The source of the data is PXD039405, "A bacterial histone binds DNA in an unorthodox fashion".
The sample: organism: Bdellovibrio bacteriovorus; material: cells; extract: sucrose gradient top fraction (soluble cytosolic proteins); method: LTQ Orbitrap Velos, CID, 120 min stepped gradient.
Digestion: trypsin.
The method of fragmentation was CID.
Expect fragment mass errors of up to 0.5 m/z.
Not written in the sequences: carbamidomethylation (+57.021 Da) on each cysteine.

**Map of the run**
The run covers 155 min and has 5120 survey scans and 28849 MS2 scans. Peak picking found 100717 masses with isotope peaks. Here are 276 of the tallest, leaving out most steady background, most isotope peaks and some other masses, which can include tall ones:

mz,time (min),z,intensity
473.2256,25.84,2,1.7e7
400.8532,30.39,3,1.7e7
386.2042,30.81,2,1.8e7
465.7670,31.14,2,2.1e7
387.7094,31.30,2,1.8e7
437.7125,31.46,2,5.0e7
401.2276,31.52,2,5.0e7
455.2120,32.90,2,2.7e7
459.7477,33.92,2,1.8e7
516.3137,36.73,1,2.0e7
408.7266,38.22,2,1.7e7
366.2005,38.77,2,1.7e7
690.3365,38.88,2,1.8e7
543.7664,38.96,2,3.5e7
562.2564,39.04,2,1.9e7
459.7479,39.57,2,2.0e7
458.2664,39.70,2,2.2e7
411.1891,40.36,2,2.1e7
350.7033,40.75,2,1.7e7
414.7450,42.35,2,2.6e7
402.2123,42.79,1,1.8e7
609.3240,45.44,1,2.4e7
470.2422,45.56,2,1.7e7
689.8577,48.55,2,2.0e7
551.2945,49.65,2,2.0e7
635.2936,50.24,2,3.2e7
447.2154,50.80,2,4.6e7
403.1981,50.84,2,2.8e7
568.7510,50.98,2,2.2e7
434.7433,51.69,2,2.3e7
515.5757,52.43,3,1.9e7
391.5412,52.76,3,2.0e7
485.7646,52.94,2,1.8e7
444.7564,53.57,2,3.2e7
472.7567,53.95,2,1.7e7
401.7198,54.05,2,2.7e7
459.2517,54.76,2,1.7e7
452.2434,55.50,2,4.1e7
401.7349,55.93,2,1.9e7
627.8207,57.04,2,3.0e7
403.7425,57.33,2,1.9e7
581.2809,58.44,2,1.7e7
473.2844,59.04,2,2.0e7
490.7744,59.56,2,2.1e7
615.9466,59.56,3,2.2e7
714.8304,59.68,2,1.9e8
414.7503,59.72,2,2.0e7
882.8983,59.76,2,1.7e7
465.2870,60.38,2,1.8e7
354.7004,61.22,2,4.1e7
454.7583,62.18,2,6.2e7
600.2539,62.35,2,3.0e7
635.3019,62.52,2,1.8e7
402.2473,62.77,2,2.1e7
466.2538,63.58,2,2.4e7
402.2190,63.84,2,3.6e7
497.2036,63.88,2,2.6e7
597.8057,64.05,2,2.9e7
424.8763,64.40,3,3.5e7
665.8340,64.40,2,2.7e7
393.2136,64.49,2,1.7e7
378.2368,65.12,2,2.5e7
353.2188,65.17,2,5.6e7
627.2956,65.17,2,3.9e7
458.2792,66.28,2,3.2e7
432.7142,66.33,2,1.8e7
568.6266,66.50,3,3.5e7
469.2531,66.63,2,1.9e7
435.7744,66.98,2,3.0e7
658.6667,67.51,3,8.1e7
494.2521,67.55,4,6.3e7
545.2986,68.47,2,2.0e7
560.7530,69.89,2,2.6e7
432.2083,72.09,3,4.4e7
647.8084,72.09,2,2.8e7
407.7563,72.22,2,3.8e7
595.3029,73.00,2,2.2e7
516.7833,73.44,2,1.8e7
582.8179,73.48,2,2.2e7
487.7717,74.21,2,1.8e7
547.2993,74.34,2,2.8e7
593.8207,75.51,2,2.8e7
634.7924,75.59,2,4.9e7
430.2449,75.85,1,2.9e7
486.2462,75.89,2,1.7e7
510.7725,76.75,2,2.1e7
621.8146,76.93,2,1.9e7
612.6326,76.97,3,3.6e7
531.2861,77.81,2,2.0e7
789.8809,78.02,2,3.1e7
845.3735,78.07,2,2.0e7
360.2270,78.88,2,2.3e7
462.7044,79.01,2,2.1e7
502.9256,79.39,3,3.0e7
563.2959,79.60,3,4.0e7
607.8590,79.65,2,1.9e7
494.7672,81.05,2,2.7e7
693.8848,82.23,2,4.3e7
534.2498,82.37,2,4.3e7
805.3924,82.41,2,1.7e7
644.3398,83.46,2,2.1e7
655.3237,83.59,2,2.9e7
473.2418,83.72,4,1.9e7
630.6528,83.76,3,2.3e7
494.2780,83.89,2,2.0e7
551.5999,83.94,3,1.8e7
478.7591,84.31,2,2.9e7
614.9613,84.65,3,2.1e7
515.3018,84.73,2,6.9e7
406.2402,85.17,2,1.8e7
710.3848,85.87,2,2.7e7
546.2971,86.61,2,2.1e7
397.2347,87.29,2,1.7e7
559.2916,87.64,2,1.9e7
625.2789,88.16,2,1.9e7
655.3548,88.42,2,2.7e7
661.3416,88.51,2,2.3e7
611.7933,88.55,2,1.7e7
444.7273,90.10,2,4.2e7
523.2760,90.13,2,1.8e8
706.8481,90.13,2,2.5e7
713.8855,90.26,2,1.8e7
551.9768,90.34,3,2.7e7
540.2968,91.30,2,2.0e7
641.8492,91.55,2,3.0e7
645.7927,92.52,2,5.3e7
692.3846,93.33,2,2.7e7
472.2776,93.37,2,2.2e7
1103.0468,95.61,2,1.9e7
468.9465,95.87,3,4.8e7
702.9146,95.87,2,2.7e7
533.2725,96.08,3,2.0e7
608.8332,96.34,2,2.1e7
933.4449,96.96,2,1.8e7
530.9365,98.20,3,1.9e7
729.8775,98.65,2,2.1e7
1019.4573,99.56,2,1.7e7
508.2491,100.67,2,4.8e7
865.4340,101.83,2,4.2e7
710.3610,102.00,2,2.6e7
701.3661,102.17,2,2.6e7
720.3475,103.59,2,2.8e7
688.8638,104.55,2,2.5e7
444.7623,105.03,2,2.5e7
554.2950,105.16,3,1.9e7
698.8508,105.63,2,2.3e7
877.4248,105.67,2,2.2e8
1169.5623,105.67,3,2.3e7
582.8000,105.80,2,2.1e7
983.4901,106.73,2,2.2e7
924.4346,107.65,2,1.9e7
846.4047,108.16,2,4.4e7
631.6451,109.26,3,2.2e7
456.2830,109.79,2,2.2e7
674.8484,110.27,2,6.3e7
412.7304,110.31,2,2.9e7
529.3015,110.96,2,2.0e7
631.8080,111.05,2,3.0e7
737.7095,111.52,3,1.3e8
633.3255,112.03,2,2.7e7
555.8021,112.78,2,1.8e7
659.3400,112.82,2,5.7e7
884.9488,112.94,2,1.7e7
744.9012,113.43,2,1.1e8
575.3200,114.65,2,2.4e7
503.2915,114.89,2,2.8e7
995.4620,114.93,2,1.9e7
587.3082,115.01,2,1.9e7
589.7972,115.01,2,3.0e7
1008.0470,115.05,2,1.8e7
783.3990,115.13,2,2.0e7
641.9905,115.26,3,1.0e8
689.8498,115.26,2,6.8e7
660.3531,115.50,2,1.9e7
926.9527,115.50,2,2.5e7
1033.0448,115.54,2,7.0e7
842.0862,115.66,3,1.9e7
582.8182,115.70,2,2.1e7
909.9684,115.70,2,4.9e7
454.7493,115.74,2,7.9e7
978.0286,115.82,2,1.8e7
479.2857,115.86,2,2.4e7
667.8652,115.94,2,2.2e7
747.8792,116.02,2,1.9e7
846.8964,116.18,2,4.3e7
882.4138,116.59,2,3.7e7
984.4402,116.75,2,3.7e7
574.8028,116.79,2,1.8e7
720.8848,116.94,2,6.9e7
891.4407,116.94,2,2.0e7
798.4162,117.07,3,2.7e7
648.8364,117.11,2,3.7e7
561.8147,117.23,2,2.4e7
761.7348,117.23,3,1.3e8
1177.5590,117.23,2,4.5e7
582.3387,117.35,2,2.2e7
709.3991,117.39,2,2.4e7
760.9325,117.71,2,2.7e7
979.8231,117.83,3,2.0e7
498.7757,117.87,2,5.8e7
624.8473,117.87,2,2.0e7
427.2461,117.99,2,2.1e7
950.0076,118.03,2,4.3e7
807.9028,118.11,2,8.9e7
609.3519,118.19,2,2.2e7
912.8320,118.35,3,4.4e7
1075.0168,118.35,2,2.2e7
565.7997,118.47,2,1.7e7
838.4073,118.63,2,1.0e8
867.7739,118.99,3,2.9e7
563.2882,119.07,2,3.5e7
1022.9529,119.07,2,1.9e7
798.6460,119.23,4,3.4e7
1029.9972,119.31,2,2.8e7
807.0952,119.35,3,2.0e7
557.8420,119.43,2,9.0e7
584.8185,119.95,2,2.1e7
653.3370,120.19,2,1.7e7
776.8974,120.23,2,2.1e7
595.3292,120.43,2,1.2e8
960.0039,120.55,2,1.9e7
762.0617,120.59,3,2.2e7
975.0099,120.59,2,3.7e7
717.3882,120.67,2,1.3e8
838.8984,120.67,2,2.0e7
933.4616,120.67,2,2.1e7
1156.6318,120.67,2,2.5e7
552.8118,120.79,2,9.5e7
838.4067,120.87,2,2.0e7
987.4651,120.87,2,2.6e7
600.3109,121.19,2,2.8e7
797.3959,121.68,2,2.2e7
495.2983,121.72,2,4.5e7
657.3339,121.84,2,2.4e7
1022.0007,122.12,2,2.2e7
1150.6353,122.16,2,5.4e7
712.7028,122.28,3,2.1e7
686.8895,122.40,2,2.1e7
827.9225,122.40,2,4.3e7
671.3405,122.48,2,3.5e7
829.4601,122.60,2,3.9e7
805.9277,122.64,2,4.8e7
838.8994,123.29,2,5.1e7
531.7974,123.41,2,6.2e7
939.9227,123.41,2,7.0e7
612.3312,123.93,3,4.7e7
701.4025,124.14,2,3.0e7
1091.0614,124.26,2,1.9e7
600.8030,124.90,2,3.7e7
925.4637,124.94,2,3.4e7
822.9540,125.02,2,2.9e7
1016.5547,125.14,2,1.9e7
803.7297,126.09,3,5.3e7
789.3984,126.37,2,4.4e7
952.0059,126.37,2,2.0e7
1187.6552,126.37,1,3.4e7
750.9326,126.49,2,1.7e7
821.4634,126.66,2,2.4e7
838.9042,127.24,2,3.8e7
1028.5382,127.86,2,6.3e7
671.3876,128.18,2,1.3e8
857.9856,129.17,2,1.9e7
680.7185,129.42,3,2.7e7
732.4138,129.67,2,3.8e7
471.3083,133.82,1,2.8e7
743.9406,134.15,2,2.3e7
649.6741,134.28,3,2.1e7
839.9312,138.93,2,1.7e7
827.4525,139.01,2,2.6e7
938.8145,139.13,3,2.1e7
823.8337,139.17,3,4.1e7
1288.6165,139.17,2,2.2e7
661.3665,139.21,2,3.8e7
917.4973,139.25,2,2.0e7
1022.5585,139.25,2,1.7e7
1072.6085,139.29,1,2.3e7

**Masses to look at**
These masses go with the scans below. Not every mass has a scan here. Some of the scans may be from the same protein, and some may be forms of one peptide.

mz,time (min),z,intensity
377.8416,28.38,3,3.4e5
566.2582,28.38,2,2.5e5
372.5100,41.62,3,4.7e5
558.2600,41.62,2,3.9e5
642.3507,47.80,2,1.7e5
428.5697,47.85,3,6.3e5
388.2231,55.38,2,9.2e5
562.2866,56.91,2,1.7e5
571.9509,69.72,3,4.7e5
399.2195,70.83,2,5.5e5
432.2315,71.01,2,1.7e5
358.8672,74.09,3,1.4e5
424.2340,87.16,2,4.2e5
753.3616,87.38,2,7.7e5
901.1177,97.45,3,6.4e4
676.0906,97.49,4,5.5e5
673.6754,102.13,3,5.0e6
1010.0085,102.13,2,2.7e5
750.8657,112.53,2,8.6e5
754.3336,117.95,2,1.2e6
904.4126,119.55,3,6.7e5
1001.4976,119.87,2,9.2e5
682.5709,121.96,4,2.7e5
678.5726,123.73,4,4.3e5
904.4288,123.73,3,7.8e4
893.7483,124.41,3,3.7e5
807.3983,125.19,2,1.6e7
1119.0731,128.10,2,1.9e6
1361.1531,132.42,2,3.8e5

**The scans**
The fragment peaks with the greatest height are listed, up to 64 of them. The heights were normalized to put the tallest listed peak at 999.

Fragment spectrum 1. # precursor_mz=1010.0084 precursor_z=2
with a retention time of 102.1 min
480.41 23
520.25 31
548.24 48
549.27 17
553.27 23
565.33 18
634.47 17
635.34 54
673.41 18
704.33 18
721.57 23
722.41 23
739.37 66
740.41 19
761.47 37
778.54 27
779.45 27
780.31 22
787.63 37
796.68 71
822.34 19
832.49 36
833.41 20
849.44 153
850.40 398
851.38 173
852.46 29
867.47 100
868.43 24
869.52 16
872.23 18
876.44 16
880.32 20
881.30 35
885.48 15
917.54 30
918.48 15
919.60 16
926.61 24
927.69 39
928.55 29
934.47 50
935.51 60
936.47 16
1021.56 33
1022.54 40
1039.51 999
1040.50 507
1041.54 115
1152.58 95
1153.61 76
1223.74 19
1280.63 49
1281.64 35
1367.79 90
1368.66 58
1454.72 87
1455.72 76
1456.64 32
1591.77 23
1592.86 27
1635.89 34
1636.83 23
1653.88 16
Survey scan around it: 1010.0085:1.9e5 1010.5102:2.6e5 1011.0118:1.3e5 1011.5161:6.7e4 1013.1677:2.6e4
Fragment annotation: {"y4": 480.41, "y8": 885.48, "y10": 1039.51, "y10++": 520.25, "y11": 1152.58, "y13": 1280.63, "y14": 1367.79, "y15": 1454.72, "y16": 1591.77, "b4": 565.33, "b6": 739.37, "y10-H2O": 1021.56, "y10-NH3": 1022.54, "b4-NH3": 548.24, "b5-NH3": 635.34, "b7-NH3": 779.45, "b8-H2O": 849.44, "b8-NH3": 850.40, "b16-NH3": 1635.89, "b8 or y8-H2O": 867.47, "b4-NH3 isotope": 549.27, "b6 isotope": 740.41, "b8-NH3 isotope": 851.38, "y10 isotope": 1040.50, "y11 isotope": 1153.61, "y13 isotope": 1281.64, "y14 isotope": 1368.66, "y15 isotope": 1455.72, "y16 isotope": 1592.86, "b16-NH3 isotope": 1636.83}
Peptide matches:
1) QIWHSSGAIPGGSNFIGYK (confidence 99%)

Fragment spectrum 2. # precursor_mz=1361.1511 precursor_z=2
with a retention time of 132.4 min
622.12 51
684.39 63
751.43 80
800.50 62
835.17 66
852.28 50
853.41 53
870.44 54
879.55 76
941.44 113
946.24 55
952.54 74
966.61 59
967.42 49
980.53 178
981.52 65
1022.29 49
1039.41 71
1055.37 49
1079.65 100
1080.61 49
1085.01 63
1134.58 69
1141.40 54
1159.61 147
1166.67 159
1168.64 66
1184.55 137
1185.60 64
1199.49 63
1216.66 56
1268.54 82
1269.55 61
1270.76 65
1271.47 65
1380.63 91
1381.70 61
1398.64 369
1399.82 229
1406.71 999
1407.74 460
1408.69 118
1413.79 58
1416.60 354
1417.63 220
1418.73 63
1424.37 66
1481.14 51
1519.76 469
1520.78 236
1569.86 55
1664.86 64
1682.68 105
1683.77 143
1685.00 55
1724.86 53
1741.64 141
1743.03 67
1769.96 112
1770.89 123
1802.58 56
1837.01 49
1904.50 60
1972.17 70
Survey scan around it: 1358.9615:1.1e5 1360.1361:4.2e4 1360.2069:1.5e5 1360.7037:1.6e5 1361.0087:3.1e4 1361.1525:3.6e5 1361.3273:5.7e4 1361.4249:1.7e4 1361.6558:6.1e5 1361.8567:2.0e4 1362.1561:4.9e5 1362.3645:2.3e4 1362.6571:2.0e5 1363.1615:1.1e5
Fragment annotation: {"y7": 751.43, "y8": 879.55, "y9": 980.53, "y10": 1079.65, "y13": 1406.71, "y14": 1519.76, "y16": 1769.96, "b9": 952.54, "b10": 1039.41, "b13": 1416.60, "y15-H2O": 1664.86, "b11-H2O": 1184.55, "b13-H2O": 1398.64, "b16-NH3": 1724.86, "y9 isotope": 981.52, "y10 isotope": 1080.61, "b13-H2O isotope": 1399.82, "y13 isotope": 1407.74, "b13 isotope": 1417.63, "y14 isotope": 1520.78, "y16 isotope": 1770.89}
Peptide matches:
1) VYSALSMAESYLTPEVTQEDAAFAK (confidence 90%)

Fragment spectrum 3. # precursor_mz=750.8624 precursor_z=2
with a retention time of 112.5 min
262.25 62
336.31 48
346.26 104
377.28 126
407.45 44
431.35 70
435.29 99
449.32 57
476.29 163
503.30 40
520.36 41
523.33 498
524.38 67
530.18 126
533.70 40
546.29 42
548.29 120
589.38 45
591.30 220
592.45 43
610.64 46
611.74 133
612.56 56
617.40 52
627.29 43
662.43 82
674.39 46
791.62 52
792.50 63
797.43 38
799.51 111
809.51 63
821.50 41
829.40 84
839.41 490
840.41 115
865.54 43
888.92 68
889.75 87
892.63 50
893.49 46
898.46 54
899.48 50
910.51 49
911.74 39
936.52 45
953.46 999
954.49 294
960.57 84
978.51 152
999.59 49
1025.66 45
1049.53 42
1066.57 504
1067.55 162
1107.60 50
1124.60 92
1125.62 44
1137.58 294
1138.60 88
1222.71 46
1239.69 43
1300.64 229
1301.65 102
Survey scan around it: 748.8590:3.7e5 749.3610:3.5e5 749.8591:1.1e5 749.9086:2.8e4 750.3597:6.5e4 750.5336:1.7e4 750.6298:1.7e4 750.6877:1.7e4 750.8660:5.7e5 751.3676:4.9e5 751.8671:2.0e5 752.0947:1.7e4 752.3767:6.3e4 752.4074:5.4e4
Fragment annotation: {"y2": 262.25, "y3": 377.28, "y4": 476.29, "y5": 591.30, "y7": 839.41, "y8": 953.46, "y9": 1066.57, "y10": 1137.58, "y11": 1300.64, "b4": 435.29, "b5": 548.29, "b6": 662.43, "b7": 809.51, "b8": 910.51, "b9": 1025.66, "b10": 1124.60, "b11": 1239.69, "y6-H2O": 674.39, "y7-H2O": 821.50, "y8-NH3": 936.52, "y9-NH3": 1049.53, "b3-H2O": 346.26, "b7-NH3": 792.50, "b8-H2O": 892.63, "b10-NH3": 1107.60, "b11-NH3": 1222.71, "a3": 336.31, "a5": 520.36, "y5 isotope": 592.45, "y7 isotope": 840.41, "y8 isotope": 954.49, "y9 isotope": 1067.55, "b10 isotope": 1125.62, "y10 isotope": 1138.60, "y11 isotope": 1301.65}
Peptide matches:
1) VTYALNFTDVDDK (confidence 99%)

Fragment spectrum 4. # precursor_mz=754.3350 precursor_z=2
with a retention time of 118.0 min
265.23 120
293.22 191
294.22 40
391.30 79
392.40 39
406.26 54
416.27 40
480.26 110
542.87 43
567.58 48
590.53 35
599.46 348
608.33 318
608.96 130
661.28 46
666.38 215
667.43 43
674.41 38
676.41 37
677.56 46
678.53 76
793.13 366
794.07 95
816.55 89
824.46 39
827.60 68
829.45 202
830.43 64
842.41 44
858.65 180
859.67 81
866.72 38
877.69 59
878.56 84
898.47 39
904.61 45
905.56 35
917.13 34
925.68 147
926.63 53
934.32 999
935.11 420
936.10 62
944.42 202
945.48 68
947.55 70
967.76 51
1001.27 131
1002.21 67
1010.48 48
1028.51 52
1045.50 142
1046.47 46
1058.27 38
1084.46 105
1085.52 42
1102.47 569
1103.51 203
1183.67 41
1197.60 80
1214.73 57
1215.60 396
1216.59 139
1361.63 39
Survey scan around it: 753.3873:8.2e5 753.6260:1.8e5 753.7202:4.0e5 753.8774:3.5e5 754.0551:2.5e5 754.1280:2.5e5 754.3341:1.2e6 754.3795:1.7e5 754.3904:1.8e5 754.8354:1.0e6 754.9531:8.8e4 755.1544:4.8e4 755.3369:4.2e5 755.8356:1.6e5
Fragment annotation: {"y2": 294.22, "y3": 480.26, "y4": 666.38, "y5": 829.45, "y6": 944.42, "y7": 1045.50, "y8": 1102.47, "y9": 1215.60, "y9++": 608.33, "b2": 293.22, "b3": 406.26, "b7": 842.41, "b10": 1361.63, "y8-H2O": 1084.46, "y9-H2O": 1197.60, "y9-H2O++": 599.46, "b6-H2O": 661.28, "b7-H2O": 824.46, "b8-H2O": 1010.48, "a2": 265.23, "y4 isotope": 667.43, "y5 isotope": 830.43, "y6 isotope": 945.48, "y7 isotope": 1046.47, "y8 isotope": 1103.51, "y9 isotope": 1216.59}
Peptide matches:
1) YEIGTDYWWM(+15.99)K (confidence 99%)

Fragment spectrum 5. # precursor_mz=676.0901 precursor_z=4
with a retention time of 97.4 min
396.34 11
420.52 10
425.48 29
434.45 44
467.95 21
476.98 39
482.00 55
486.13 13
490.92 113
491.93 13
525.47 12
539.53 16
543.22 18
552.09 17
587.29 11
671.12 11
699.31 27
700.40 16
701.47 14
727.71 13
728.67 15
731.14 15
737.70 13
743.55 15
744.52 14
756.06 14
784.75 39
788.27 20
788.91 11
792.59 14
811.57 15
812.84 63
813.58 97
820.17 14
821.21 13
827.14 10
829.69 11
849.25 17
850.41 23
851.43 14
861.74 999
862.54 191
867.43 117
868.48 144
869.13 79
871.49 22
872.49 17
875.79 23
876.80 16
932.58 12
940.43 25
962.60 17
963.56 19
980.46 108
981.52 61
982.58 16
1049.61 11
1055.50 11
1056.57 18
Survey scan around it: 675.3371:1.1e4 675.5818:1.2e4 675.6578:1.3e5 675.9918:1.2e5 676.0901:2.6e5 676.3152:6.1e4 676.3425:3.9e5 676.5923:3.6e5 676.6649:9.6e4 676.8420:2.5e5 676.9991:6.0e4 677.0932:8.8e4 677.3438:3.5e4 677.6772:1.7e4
Fragment annotation: {"y14++": 784.75, "y15++": 812.84, "y16++": 861.74, "b8": 867.43, "b8++": 434.45, "b9": 980.46, "b9++": 490.92, "b8-NH3": 850.41, "b8-NH3 isotope": 851.43, "b9 isotope": 981.52}
Peptide matches:
1) QIWHSSGAIPGGSNFIGYKNPEVDK (confidence 99%)

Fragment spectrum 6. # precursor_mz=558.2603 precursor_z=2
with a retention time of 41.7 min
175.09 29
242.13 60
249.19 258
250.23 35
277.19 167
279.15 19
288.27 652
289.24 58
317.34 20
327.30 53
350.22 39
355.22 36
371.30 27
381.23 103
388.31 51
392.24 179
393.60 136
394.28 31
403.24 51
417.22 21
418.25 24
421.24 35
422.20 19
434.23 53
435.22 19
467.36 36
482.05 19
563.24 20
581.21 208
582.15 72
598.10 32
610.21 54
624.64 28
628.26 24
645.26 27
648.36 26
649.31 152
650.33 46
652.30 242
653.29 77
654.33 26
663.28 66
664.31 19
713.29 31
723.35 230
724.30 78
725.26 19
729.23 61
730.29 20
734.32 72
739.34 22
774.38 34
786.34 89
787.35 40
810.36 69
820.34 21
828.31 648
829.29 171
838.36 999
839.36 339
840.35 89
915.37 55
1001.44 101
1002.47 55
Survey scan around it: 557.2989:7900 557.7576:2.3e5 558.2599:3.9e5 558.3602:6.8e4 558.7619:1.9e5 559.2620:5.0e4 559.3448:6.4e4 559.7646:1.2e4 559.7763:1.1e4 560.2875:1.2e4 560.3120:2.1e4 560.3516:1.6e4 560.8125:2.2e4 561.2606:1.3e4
Fragment annotation: {"y1": 175.09, "y2": 288.27, "y3": 403.24, "y5": 649.31, "y6": 786.34, "y6++": 393.60, "y7": 915.37, "b4": 467.36, "b6": 713.29, "b7": 828.31, "b7-H2O": 810.36, "y5 isotope": 650.33, "y6 isotope": 787.35, "b7 isotope": 829.29}
Peptide matches:
1) VTEHMDDIR (confidence 95%)

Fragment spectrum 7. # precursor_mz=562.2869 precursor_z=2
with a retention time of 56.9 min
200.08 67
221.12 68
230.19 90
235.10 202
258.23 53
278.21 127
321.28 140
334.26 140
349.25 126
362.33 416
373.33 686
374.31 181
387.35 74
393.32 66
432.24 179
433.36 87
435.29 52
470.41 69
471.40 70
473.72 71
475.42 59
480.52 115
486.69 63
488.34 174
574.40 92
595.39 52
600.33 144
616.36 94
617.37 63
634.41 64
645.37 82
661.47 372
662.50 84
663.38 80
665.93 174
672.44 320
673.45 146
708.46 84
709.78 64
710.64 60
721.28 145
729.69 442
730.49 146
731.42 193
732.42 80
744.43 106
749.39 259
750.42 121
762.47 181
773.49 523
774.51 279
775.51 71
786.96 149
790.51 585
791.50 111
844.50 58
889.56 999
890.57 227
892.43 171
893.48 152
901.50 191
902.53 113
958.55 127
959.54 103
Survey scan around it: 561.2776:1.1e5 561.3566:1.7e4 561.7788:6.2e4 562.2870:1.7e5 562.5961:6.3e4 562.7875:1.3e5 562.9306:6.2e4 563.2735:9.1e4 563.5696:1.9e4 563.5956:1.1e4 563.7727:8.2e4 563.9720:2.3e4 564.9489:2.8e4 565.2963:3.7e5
Fragment annotation: {"y3": 362.33, "y5": 574.40, "y6": 661.47, "y7": 790.51, "y8": 889.56, "b2": 235.10, "b3": 334.26, "b7": 762.47, "y2-NH3": 258.23, "y7-NH3": 773.49, "b6-H2O": 645.37, "b7-H2O": 744.43, "a4": 435.29, "y6 isotope": 662.50, "y7-NH3 isotope": 774.51, "y7 isotope": 791.50, "y8 isotope": 890.57}
Peptide matches:
1) SM(+15.99)VESLVSQK (confidence 99%)

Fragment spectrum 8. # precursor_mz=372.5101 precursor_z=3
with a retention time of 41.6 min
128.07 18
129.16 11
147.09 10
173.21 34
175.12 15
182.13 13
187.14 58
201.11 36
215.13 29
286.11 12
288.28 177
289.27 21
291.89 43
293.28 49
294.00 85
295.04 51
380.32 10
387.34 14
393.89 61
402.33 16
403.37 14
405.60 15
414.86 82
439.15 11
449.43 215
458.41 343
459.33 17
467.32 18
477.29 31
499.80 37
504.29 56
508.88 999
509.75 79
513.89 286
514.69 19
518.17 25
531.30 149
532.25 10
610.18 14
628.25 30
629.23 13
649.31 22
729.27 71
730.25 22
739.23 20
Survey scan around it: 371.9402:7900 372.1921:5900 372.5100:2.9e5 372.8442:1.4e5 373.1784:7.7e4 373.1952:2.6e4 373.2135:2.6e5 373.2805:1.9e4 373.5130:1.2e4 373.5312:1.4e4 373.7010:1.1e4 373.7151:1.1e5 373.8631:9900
The same neutral mass as scan 6, at another charge and at about the same time. Recurring here: that scan's y2, y5 and y6++.
Fragment annotation: {"y2": 288.28, "y4": 518.17, "y5": 649.31, "y6++": 393.89, "y7++": 458.41, "y8++": 508.88, "b2": 201.11, "b7++": 414.86, "y7-H2O++": 449.43, "y8-H2O++": 499.80, "a2": 173.21}
Peptide matches:
1) VTEHMDDIR (confidence 99%)

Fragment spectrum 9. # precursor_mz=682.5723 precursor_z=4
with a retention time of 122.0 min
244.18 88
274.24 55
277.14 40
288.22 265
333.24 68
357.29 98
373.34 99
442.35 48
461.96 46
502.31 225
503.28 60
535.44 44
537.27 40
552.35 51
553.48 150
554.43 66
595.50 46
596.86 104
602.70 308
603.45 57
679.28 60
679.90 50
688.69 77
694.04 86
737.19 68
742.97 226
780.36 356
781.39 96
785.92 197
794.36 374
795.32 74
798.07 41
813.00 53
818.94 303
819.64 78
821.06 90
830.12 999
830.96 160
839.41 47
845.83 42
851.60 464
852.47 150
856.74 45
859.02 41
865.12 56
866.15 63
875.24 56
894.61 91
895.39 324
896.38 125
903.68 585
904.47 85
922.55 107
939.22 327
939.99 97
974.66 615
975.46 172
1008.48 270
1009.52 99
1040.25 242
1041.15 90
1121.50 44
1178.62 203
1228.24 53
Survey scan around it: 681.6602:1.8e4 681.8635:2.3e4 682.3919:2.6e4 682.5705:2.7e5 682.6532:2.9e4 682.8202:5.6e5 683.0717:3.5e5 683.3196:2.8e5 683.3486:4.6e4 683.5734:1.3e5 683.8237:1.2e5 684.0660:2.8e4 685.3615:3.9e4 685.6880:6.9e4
Fragment annotation: {"y2": 274.24, "y3": 373.34, "y4": 502.31, "y6": 780.36, "y7": 851.60, "y8": 922.55, "y8++": 461.96, "y9++": 535.44, "y20++": 1121.50, "b3": 357.29, "b14++": 794.36, "b15++": 830.12, "b16++": 903.68, "b16+++": 602.70, "b17++": 939.22, "b18++": 974.66, "b19++": 1040.25, "b19+++": 694.04, "b20+++": 742.97, "b22+++": 818.94, "b12-H2O++": 679.28, "b16-H2O++": 894.61, "y4 isotope": 503.28, "y6 isotope": 781.39, "y7 isotope": 852.47}
Peptide matches:
1) KVEEAM(+15.99)NHDFGTPDAFAAMFEVVR (confidence 99%)

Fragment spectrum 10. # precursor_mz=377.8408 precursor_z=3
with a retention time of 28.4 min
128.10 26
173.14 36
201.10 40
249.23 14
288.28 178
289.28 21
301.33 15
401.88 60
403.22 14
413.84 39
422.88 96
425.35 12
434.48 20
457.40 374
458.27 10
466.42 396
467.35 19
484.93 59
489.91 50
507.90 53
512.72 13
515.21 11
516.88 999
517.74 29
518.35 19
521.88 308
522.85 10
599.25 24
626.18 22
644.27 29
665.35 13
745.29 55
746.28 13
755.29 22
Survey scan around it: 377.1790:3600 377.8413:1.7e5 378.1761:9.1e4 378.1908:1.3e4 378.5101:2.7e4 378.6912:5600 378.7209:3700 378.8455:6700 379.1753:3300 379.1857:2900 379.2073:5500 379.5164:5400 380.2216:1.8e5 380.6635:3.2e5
Compared with scan 8, this peptide measures about 15.99 Da heavier. The peaks in common include that scan's b2, y2 and y4. Shifted by that mass, divided by the ion's charge: scan 8's b7++ to 422.88, y5 to 665.35, y6++ to 401.88, y7++ to 466.42, y8++ to 516.88.
Fragment annotation: {"y2": 288.28, "y4": 518.35, "y5": 665.35, "y6++": 401.88, "y7++": 466.42, "y8++": 516.88, "b2": 201.10, "b7++": 422.88, "y7-H2O++": 457.40, "y8-H2O++": 507.90, "b7-H2O++": 413.84, "a2": 173.14}
Peptide matches:
1) VTEHM(+15.99)DDIR (confidence 99%)

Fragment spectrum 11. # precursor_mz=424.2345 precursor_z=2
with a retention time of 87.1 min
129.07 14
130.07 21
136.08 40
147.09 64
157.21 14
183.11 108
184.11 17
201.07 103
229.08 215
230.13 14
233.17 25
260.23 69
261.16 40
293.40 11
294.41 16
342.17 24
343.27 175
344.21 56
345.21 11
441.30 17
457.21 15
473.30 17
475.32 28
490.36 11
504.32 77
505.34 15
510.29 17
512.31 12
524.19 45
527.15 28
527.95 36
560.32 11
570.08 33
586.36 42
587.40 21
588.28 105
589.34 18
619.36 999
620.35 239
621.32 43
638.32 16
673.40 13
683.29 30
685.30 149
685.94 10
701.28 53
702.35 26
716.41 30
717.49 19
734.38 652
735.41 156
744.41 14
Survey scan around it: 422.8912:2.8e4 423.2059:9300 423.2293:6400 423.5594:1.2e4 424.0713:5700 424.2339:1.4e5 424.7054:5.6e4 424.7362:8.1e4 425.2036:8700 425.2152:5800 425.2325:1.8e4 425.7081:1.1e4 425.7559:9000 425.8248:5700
Fragment annotation: {"y1": 147.09, "y2": 260.23, "y4": 504.32, "y5": 619.36, "y6": 734.38, "b2": 229.08, "b4": 475.32, "b5": 588.28, "b6": 701.28, "y1-NH3": 130.07, "y6-H2O": 716.41, "b6-H2O": 683.29, "a2": 201.07, "y4 isotope": 505.34, "b5 isotope": 589.34, "y5 isotope": 620.35, "b6 isotope": 702.35, "y6 isotope": 735.41}
Peptide matches:
1) LDDMLLK (confidence 80%)
2) IDDLMLK (confidence 15%)

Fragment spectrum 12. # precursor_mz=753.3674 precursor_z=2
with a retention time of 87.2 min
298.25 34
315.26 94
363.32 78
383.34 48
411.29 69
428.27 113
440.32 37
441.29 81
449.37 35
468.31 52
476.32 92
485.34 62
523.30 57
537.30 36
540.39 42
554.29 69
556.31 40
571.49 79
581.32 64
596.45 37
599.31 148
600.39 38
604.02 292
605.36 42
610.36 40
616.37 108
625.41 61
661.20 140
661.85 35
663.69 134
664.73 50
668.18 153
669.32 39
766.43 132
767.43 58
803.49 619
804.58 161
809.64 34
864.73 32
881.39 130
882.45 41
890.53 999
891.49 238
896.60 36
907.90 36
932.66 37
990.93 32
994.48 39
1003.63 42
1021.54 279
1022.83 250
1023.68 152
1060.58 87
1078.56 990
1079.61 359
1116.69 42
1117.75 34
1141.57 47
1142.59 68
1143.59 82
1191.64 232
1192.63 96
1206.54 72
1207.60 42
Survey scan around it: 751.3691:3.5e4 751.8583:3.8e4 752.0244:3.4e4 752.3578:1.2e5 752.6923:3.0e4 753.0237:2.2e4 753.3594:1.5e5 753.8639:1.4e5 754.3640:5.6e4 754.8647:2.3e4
Fragment annotation: {"y3": 363.32, "y4": 476.32, "y5": 605.36, "y7": 803.49, "y8": 890.53, "y9": 1021.54, "y10": 1078.56, "y11": 1191.64, "y11++": 596.45, "y12++": 661.20, "b3": 315.26, "b4": 428.27, "b5": 485.34, "b6": 616.37, "b11": 1143.59, "y10-H2O": 1060.58, "b3-NH3": 298.25, "b4-NH3": 411.29, "b5-NH3": 468.31, "b6-NH3": 599.31, "b6-NH3 isotope": 600.39, "y7 isotope": 804.58, "y8 isotope": 891.49, "y10 isotope": 1079.61, "y11 isotope": 1192.63}
Peptide matches:
1) ANELGMSPTELSEK (confidence 99%)

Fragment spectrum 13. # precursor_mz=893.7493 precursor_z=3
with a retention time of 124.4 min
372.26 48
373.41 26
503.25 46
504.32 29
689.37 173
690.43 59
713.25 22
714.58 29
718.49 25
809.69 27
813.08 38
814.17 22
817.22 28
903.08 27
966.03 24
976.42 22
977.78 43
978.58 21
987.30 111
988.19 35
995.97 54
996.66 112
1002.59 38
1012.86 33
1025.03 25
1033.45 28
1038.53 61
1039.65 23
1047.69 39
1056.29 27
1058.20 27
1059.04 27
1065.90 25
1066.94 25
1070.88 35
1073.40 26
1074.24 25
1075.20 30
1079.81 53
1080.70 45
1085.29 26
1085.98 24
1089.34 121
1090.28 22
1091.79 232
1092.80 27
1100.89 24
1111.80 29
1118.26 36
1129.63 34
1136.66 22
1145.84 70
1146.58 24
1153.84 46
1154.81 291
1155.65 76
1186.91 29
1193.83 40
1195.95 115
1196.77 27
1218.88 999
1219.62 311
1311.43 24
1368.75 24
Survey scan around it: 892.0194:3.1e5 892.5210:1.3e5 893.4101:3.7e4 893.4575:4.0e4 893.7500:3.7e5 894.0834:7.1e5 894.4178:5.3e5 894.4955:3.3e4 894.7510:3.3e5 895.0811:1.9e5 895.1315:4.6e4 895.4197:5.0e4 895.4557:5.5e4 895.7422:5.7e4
Fragment annotation: {"y3": 372.26, "y4": 503.25, "y5": 689.37, "y7": 1038.53, "y15++": 996.66, "y19++": 1195.95, "b12": 1368.75, "b16++": 903.08, "b17++": 995.97, "b18++": 1089.34, "b19++": 1154.81, "b20++": 1218.88, "y5 isotope": 690.43, "y7 isotope": 1039.65}
Peptide matches:
1) MGTPAETFKYEIGTDYWWMKPQ (confidence 99%)

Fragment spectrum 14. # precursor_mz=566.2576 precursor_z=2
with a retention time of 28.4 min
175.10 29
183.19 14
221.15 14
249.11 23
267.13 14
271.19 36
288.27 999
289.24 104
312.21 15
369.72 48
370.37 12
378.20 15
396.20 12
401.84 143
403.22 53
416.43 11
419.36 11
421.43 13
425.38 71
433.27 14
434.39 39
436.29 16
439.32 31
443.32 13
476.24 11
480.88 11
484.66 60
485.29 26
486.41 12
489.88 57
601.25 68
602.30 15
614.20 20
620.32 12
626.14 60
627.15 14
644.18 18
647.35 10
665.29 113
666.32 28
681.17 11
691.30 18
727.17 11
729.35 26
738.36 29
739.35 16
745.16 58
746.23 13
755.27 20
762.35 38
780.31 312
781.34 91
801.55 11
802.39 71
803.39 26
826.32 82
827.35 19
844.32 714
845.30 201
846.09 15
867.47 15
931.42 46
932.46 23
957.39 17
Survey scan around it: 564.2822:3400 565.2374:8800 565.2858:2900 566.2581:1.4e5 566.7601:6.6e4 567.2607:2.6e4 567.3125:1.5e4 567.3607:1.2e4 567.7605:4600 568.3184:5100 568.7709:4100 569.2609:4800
The same neutral mass as scan 10, in a different charge state and at about the same time. The peaks in common include scan 10's y2, y5 and y6++.
Fragment annotation: {"y1": 175.10, "y2": 288.27, "y3": 403.22, "y5": 665.29, "y6": 802.39, "y6++": 401.84, "y7": 931.42, "b5": 614.20, "b6": 729.35, "b7": 844.32, "y2-NH3": 271.19, "b7-H2O": 826.32, "a4": 439.32, "y5 isotope": 666.32, "y6 isotope": 803.39, "b7-H2O isotope": 827.35, "b7 isotope": 845.30, "y7 isotope": 932.46}
Peptide matches:
1) VTEHM(+15.99)DDIR (confidence 99%)

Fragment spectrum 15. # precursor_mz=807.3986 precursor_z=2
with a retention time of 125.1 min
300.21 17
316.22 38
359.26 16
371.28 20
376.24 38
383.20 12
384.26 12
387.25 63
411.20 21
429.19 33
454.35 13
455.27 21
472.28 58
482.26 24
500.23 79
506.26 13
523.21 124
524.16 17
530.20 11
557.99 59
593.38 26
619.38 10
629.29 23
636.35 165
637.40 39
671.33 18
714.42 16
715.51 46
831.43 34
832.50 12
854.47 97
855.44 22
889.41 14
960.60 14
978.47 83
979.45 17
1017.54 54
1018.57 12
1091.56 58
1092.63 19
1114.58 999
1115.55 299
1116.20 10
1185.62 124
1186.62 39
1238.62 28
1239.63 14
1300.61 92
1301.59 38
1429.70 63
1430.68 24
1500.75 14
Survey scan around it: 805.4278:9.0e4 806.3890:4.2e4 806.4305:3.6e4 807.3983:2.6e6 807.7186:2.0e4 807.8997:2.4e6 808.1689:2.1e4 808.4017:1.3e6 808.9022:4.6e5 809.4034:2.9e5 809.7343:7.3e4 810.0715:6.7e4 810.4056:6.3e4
Fragment annotation: {"y3": 376.24, "y4": 523.21, "y5": 636.35, "y7": 854.47, "y8": 1017.54, "y9": 1114.58, "y9++": 557.99, "y10": 1185.62, "y10++": 593.38, "y11": 1300.61, "y12": 1429.70, "y12++": 715.51, "b4": 429.19, "b5": 500.23, "b8": 831.43, "b9": 978.47, "b10": 1091.56, "b11": 1238.62, "b4-H2O": 411.20, "b5-H2O": 482.26, "a5": 472.28, "y4 isotope": 524.16, "y5 isotope": 637.40, "b8 isotope": 832.50, "y7 isotope": 855.44, "b9 isotope": 979.45, "y8 isotope": 1018.57, "b10 isotope": 1092.63, "y9 isotope": 1115.55, "y10 isotope": 1186.62, "b11 isotope": 1239.63, "y11 isotope": 1301.59, "y12 isotope": 1430.68}
Peptide matches:
1) IAEDAPYAFLFNDK (confidence 99%)

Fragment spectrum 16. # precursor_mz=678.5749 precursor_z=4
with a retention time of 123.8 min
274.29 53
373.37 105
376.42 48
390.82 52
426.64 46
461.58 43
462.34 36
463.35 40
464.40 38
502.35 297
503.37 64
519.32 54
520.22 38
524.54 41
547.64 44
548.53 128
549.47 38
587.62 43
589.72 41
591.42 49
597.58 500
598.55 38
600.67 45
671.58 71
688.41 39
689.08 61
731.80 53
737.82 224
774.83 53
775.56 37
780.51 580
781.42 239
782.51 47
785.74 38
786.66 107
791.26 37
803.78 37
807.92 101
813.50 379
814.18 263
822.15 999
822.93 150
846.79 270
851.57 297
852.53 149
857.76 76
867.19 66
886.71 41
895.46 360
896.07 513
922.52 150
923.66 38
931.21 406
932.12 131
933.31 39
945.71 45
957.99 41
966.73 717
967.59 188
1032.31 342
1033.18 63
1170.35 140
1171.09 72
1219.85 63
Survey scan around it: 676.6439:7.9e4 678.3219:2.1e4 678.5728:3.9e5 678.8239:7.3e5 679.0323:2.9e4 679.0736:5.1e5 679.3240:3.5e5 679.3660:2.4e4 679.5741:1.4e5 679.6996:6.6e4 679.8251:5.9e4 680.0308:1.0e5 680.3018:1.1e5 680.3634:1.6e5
Relative to scan 9, this peptide measures about 15.99 Da lighter. Recurring here: scan 9's y2, y3, y4, y6, y7 and y8. Shifted by that mass, divided by the ion's charge: scan 9's b14++ to 786.66, b15++ to 822.15, b16++ to 895.46, b16+++ to 597.58, b17++ to 931.21.
Fragment annotation: {"y2": 274.29, "y3": 373.37, "y4": 502.35, "y6": 780.51, "y6++": 390.82, "y7": 851.57, "y8": 922.52, "b6": 688.41, "b14++": 786.66, "b15++": 822.15, "b15+++": 548.53, "b16++": 895.46, "b16+++": 597.58, "b17++": 931.21, "b18++": 966.73, "b19++": 1032.31, "b21++": 1170.35, "b22++": 1219.85, "b23+++": 846.79, "y4 isotope": 503.37, "y6 isotope": 781.42, "y7 isotope": 852.53, "y8 isotope": 923.66}
Peptide matches:
1) KVEEAMNHDFGTPDAFAAMFEVVR (confidence 99%)

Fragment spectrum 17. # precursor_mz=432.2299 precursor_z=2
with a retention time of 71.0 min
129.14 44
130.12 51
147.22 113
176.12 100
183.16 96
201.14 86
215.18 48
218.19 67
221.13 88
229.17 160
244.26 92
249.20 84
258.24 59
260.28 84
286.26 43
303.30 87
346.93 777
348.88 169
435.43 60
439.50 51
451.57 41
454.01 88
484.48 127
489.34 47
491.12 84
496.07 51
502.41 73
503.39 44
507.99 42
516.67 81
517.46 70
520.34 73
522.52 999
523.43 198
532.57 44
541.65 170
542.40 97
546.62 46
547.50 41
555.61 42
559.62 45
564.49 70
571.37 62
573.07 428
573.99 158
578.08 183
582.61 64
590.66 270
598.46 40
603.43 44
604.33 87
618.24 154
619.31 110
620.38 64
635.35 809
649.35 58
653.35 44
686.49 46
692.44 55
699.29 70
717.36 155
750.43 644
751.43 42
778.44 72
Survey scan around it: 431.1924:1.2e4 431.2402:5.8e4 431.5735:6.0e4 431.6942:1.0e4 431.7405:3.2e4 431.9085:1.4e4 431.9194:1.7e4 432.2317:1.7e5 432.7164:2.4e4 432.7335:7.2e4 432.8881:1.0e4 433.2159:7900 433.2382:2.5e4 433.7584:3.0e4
Fragment annotation: {"y1": 147.22, "y2": 260.28, "y4": 520.34, "y5": 635.35, "y6": 750.43, "b2": 229.17, "b4": 491.12, "b5": 604.33, "b6": 717.36, "y1-H2O": 129.14, "y1-NH3": 130.12, "b6-H2O": 699.29, "a2": 201.14, "y6 isotope": 751.43}
Peptide matches:
1) LDDM(+15.99)LLK (confidence 90%)
2) IDDLM(+15.99)LK (confidence 10%)

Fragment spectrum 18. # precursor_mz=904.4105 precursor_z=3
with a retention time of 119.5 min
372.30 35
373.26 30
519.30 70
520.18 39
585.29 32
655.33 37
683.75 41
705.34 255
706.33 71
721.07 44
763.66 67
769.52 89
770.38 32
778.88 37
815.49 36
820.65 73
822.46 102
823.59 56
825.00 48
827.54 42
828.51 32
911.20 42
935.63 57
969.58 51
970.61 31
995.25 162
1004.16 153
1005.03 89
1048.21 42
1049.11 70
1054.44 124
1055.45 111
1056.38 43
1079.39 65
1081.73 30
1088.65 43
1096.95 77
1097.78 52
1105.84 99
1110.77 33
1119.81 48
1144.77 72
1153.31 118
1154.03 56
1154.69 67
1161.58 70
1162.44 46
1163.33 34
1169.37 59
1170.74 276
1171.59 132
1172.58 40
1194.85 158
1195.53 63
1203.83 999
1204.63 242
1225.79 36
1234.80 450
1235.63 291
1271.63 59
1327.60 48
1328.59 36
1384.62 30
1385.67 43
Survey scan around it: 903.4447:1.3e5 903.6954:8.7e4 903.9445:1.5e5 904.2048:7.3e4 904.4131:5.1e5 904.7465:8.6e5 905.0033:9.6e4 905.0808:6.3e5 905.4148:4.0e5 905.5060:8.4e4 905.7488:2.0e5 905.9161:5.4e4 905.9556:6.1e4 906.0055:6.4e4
Against scan 13, the neutral mass is about 31.98 Da heavier. Recurring here: scan 13's y3. Shifted by that mass, divided by the ion's charge: scan 13's b19++ to 1170.74, b20++ to 1234.80.
Fragment annotation: {"y3": 372.30, "y4": 519.30, "y5": 705.34, "y7": 1054.44, "y8": 1169.37, "y10": 1327.60, "y17++": 1119.81, "y19++": 1203.83, "b11": 1271.63, "b12": 1384.62, "b17++": 1004.16, "b18++": 1096.95, "b19++": 1170.74, "b20++": 1234.80, "y19-H2O++": 1194.85, "y5 isotope": 706.33, "y10 isotope": 1328.59}
Peptide matches:
1) M(+15.99)GTPAETFKYEIGTDYWWM(+15.99)KPQ (confidence 99%)

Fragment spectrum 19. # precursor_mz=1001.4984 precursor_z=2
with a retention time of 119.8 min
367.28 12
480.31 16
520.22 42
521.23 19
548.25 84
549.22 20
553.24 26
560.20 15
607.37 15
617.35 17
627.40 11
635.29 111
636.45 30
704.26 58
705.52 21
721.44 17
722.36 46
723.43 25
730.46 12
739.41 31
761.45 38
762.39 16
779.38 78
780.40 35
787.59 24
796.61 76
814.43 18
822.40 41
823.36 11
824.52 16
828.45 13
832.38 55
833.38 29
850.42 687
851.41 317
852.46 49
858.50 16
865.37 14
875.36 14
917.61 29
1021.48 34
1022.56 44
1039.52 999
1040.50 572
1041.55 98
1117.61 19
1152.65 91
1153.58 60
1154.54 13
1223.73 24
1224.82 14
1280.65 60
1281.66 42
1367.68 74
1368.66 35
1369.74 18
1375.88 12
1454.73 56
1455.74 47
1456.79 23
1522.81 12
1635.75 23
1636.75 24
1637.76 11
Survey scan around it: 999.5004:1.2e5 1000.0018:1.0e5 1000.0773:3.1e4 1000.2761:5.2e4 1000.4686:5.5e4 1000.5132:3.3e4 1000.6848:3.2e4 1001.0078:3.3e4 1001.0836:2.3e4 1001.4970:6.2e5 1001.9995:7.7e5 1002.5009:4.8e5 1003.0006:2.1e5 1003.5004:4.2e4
Against scan 1, the neutral mass is about 17.02 Da lighter. The peaks in common include that scan's y4, y10, y11, y13, y14 and y15. Moved by the same mass: scan 1's b4 to 548.25, b6 to 722.36.
Fragment annotation: {"y4": 480.31, "y5": 627.40, "y7": 828.45, "y10": 1039.52, "y11": 1152.65, "y12": 1223.73, "y13": 1280.65, "y14": 1367.68, "y15": 1454.73, "y16++": 796.61, "b4": 548.25, "b5": 635.29, "b6": 722.36, "b7": 779.38, "b8": 850.42, "b16": 1635.75, "y10-H2O": 1021.48, "y10-NH3": 1022.56, "b6-H2O": 704.26, "b7-H2O": 761.45, "b8-H2O": 832.38, "a8": 822.40, "b4 isotope": 549.22, "b5 isotope": 636.45, "b7 isotope": 780.40, "b8 isotope": 851.41, "y10 isotope": 1040.50, "y11 isotope": 1153.58, "y12 isotope": 1224.82, "y13 isotope": 1281.66, "y14 isotope": 1368.66, "y15 isotope": 1455.74, "b16 isotope": 1636.75}
Peptide matches:
1) (-17.03)-QIWHSSGAIPGGSNFIGYK (confidence 99%)

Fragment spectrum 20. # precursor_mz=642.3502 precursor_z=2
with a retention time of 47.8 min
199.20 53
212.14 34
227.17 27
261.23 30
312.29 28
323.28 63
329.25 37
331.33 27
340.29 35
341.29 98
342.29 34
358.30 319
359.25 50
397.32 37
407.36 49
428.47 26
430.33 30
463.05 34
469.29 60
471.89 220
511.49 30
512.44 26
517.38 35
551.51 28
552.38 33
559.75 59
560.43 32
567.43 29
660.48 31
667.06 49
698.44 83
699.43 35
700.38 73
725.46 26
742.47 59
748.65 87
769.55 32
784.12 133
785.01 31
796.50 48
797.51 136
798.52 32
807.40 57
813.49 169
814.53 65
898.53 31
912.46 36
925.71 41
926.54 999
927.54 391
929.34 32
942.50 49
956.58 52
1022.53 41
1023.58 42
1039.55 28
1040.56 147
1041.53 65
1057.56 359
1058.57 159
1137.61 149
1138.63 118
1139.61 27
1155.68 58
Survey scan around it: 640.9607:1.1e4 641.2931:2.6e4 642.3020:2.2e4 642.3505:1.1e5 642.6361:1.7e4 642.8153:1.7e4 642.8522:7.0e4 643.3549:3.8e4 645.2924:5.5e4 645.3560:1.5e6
Fragment annotation: {"y2": 261.23, "y3": 358.30, "y6": 742.47, "y7": 813.49, "y7++": 407.36, "y8": 942.50, "y8++": 471.89, "y9": 1057.56, "b2": 227.17, "b6": 698.44, "b7": 797.51, "b8": 926.54, "b9": 1023.58, "b10": 1137.61, "y3-H2O": 340.29, "y4-H2O": 469.29, "y6-NH3": 725.46, "y7-NH3": 796.50, "y9-H2O": 1039.55, "y9-NH3": 1040.56, "a2": 199.20, "a8": 898.53, "y3 isotope": 359.25, "b6 isotope": 699.43, "b7 isotope": 798.52, "y7 isotope": 814.53, "b8 isotope": 927.54, "y9-NH3 isotope": 1041.53, "y9 isotope": 1058.57, "b10 isotope": 1138.63}
Peptide matches:
1) LIDEARVEPNK (confidence 99%)

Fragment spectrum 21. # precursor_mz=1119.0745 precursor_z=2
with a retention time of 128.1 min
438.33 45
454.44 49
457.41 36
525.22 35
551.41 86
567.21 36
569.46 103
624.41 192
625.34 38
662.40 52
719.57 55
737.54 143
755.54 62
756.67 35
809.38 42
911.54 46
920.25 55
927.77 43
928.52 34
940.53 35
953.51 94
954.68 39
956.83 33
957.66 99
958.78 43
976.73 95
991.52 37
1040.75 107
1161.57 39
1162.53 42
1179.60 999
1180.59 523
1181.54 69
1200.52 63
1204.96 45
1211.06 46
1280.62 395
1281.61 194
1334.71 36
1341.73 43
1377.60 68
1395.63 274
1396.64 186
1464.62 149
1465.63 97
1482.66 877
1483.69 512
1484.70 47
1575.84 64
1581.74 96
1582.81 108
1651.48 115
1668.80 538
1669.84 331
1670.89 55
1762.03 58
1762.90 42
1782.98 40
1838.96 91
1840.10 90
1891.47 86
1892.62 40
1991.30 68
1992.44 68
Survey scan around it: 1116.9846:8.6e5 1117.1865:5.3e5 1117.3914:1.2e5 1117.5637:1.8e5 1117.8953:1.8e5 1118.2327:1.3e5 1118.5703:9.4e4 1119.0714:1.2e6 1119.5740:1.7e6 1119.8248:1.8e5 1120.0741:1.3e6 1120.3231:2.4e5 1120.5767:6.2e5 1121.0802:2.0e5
Fragment annotation: {"y5": 662.40, "y6": 809.38, "y8": 953.51, "y10": 1179.60, "y11": 1280.62, "y12": 1395.63, "y13": 1482.66, "y14": 1581.74, "y15": 1668.80, "y17": 1838.96, "y18++": 976.73, "b6": 569.46, "b8": 755.54, "b10": 957.66, "b14": 1341.73, "b16": 1575.84, "b17": 1762.03, "y10-H2O": 1161.57, "y10-NH3": 1162.53, "y12-H2O": 1377.60, "y13-H2O": 1464.62, "b5-H2O": 438.33, "b6-H2O": 551.41, "b8-H2O": 737.54, "b10-NH3": 940.53, "b8 isotope": 756.67, "y8 isotope": 954.68, "b10 isotope": 958.78, "y10 isotope": 1180.59, "y11 isotope": 1281.61, "y12 isotope": 1396.64, "y13 isotope": 1483.69, "y14 isotope": 1582.81, "y15 isotope": 1669.84, "b17 isotope": 1762.90, "y17 isotope": 1840.10}
Peptide matches:
1) ITALGISVSDTPEGSFWEVTK (confidence 99%)

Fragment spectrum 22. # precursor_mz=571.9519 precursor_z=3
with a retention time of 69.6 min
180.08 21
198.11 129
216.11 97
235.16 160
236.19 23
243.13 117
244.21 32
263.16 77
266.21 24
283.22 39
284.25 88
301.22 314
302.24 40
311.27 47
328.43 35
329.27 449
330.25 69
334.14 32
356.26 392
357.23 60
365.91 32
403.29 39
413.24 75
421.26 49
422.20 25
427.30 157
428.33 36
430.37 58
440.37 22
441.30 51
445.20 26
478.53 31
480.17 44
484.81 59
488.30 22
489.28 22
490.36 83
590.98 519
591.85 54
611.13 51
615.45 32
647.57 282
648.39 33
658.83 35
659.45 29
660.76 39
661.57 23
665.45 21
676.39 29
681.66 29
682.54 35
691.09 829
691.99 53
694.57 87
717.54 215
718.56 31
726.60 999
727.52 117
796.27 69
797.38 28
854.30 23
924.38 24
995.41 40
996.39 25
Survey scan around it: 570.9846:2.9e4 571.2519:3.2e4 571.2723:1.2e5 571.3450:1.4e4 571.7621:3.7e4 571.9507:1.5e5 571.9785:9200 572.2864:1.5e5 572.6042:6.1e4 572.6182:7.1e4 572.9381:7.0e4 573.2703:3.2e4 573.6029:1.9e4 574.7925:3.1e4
Fragment annotation: {"y7": 854.30, "y10++": 590.98, "y11++": 647.57, "y12++": 691.09, "y13++": 726.60, "b2": 263.16, "b3": 334.14, "b4": 421.26, "y13-H2O++": 717.54, "a2": 235.16}
Peptide matches:
1) DFASLGLRPHDM(+15.99)NPK (confidence 98%)

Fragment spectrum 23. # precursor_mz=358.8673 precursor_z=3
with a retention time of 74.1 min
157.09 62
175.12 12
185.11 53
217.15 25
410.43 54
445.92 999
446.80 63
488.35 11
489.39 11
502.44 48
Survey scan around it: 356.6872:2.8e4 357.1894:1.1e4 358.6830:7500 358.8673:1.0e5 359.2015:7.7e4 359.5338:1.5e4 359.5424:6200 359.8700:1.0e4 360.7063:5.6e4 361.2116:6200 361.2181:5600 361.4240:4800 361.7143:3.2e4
Fragment annotation: {"y1": 175.12, "y6++": 410.43, "y7++": 445.92, "y8++": 502.44, "b2": 185.11}
Peptide matches:
1) ALAFHNFVR (confidence 98%)

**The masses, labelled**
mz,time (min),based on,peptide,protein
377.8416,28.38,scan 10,VTEHM(+15.99)DDIR,cysS
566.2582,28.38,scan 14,VTEHM(+15.99)DDIR,cysS
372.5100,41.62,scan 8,VTEHMDDIR,cysS
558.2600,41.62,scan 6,VTEHMDDIR,cysS
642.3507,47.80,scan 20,LIDEARVEPNK,dppA
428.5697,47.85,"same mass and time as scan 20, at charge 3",LIDEARVEPNK,dppA
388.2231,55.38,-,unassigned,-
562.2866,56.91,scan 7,SM(+15.99)VESLVSQK,cysS
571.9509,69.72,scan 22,DFASLGLRPHDM(+15.99)NPK,cysS
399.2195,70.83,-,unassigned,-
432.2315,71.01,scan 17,LDDM(+15.99)LLK,cysS
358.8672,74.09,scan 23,ALAFHNFVR,cysS
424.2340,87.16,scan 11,LDDMLLK (uncertain),"cysS, if the peptide is right"
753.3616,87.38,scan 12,ANELGMSPTELSEK,cysS
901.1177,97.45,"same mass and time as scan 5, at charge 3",QIWHSSGAIPGGSNFIGYKNPEVDK,dppA
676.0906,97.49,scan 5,QIWHSSGAIPGGSNFIGYKNPEVDK,dppA
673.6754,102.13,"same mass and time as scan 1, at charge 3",QIWHSSGAIPGGSNFIGYK,dppA
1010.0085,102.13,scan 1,QIWHSSGAIPGGSNFIGYK,dppA
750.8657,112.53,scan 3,VTYALNFTDVDDK,cysS
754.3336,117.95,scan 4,YEIGTDYWWM(+15.99)K,dppA
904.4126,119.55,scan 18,M(+15.99)GTPAETFKYEIGTDYWWM(+15.99)KPQ,dppA
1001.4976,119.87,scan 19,(-17.03)-QIWHSSGAIPGGSNFIGYK,dppA
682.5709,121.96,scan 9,KVEEAM(+15.99)NHDFGTPDAFAAMFEVVR,cysS
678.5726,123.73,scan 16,KVEEAMNHDFGTPDAFAAMFEVVR,cysS
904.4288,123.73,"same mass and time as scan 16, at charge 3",KVEEAMNHDFGTPDAFAAMFEVVR,cysS
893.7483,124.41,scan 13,MGTPAETFKYEIGTDYWWMKPQ,dppA
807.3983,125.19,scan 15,IAEDAPYAFLFNDK,dppA
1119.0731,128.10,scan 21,ITALGISVSDTPEGSFWEVTK,cysS
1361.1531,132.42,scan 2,VYSALSMAESYLTPEVTQEDAAFAK,cysS

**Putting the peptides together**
- Scans 1, 4, 5, 13, 15, 18, 19 and 20: 6 peptides of ABC-type Dipeptide transport protein, periplasmic (dppA, Q6MQU9). These scans cover residues 447-482, 496-509 and 519-540 of its 540 residues.
- Scans 2, 3, 6, 7, 8, 9, 10, 12, 14, 16, 17, 21, 22 and 23: 10 peptides of Cysteine--tRNA ligase (cysS, Q6MKR7). These scans cover residues 61-73, 78-91, 99-132, 318-342, 350-373, 393-401, 421-427 and 462-482 of its 482 residues. Scan 11 may belong here too.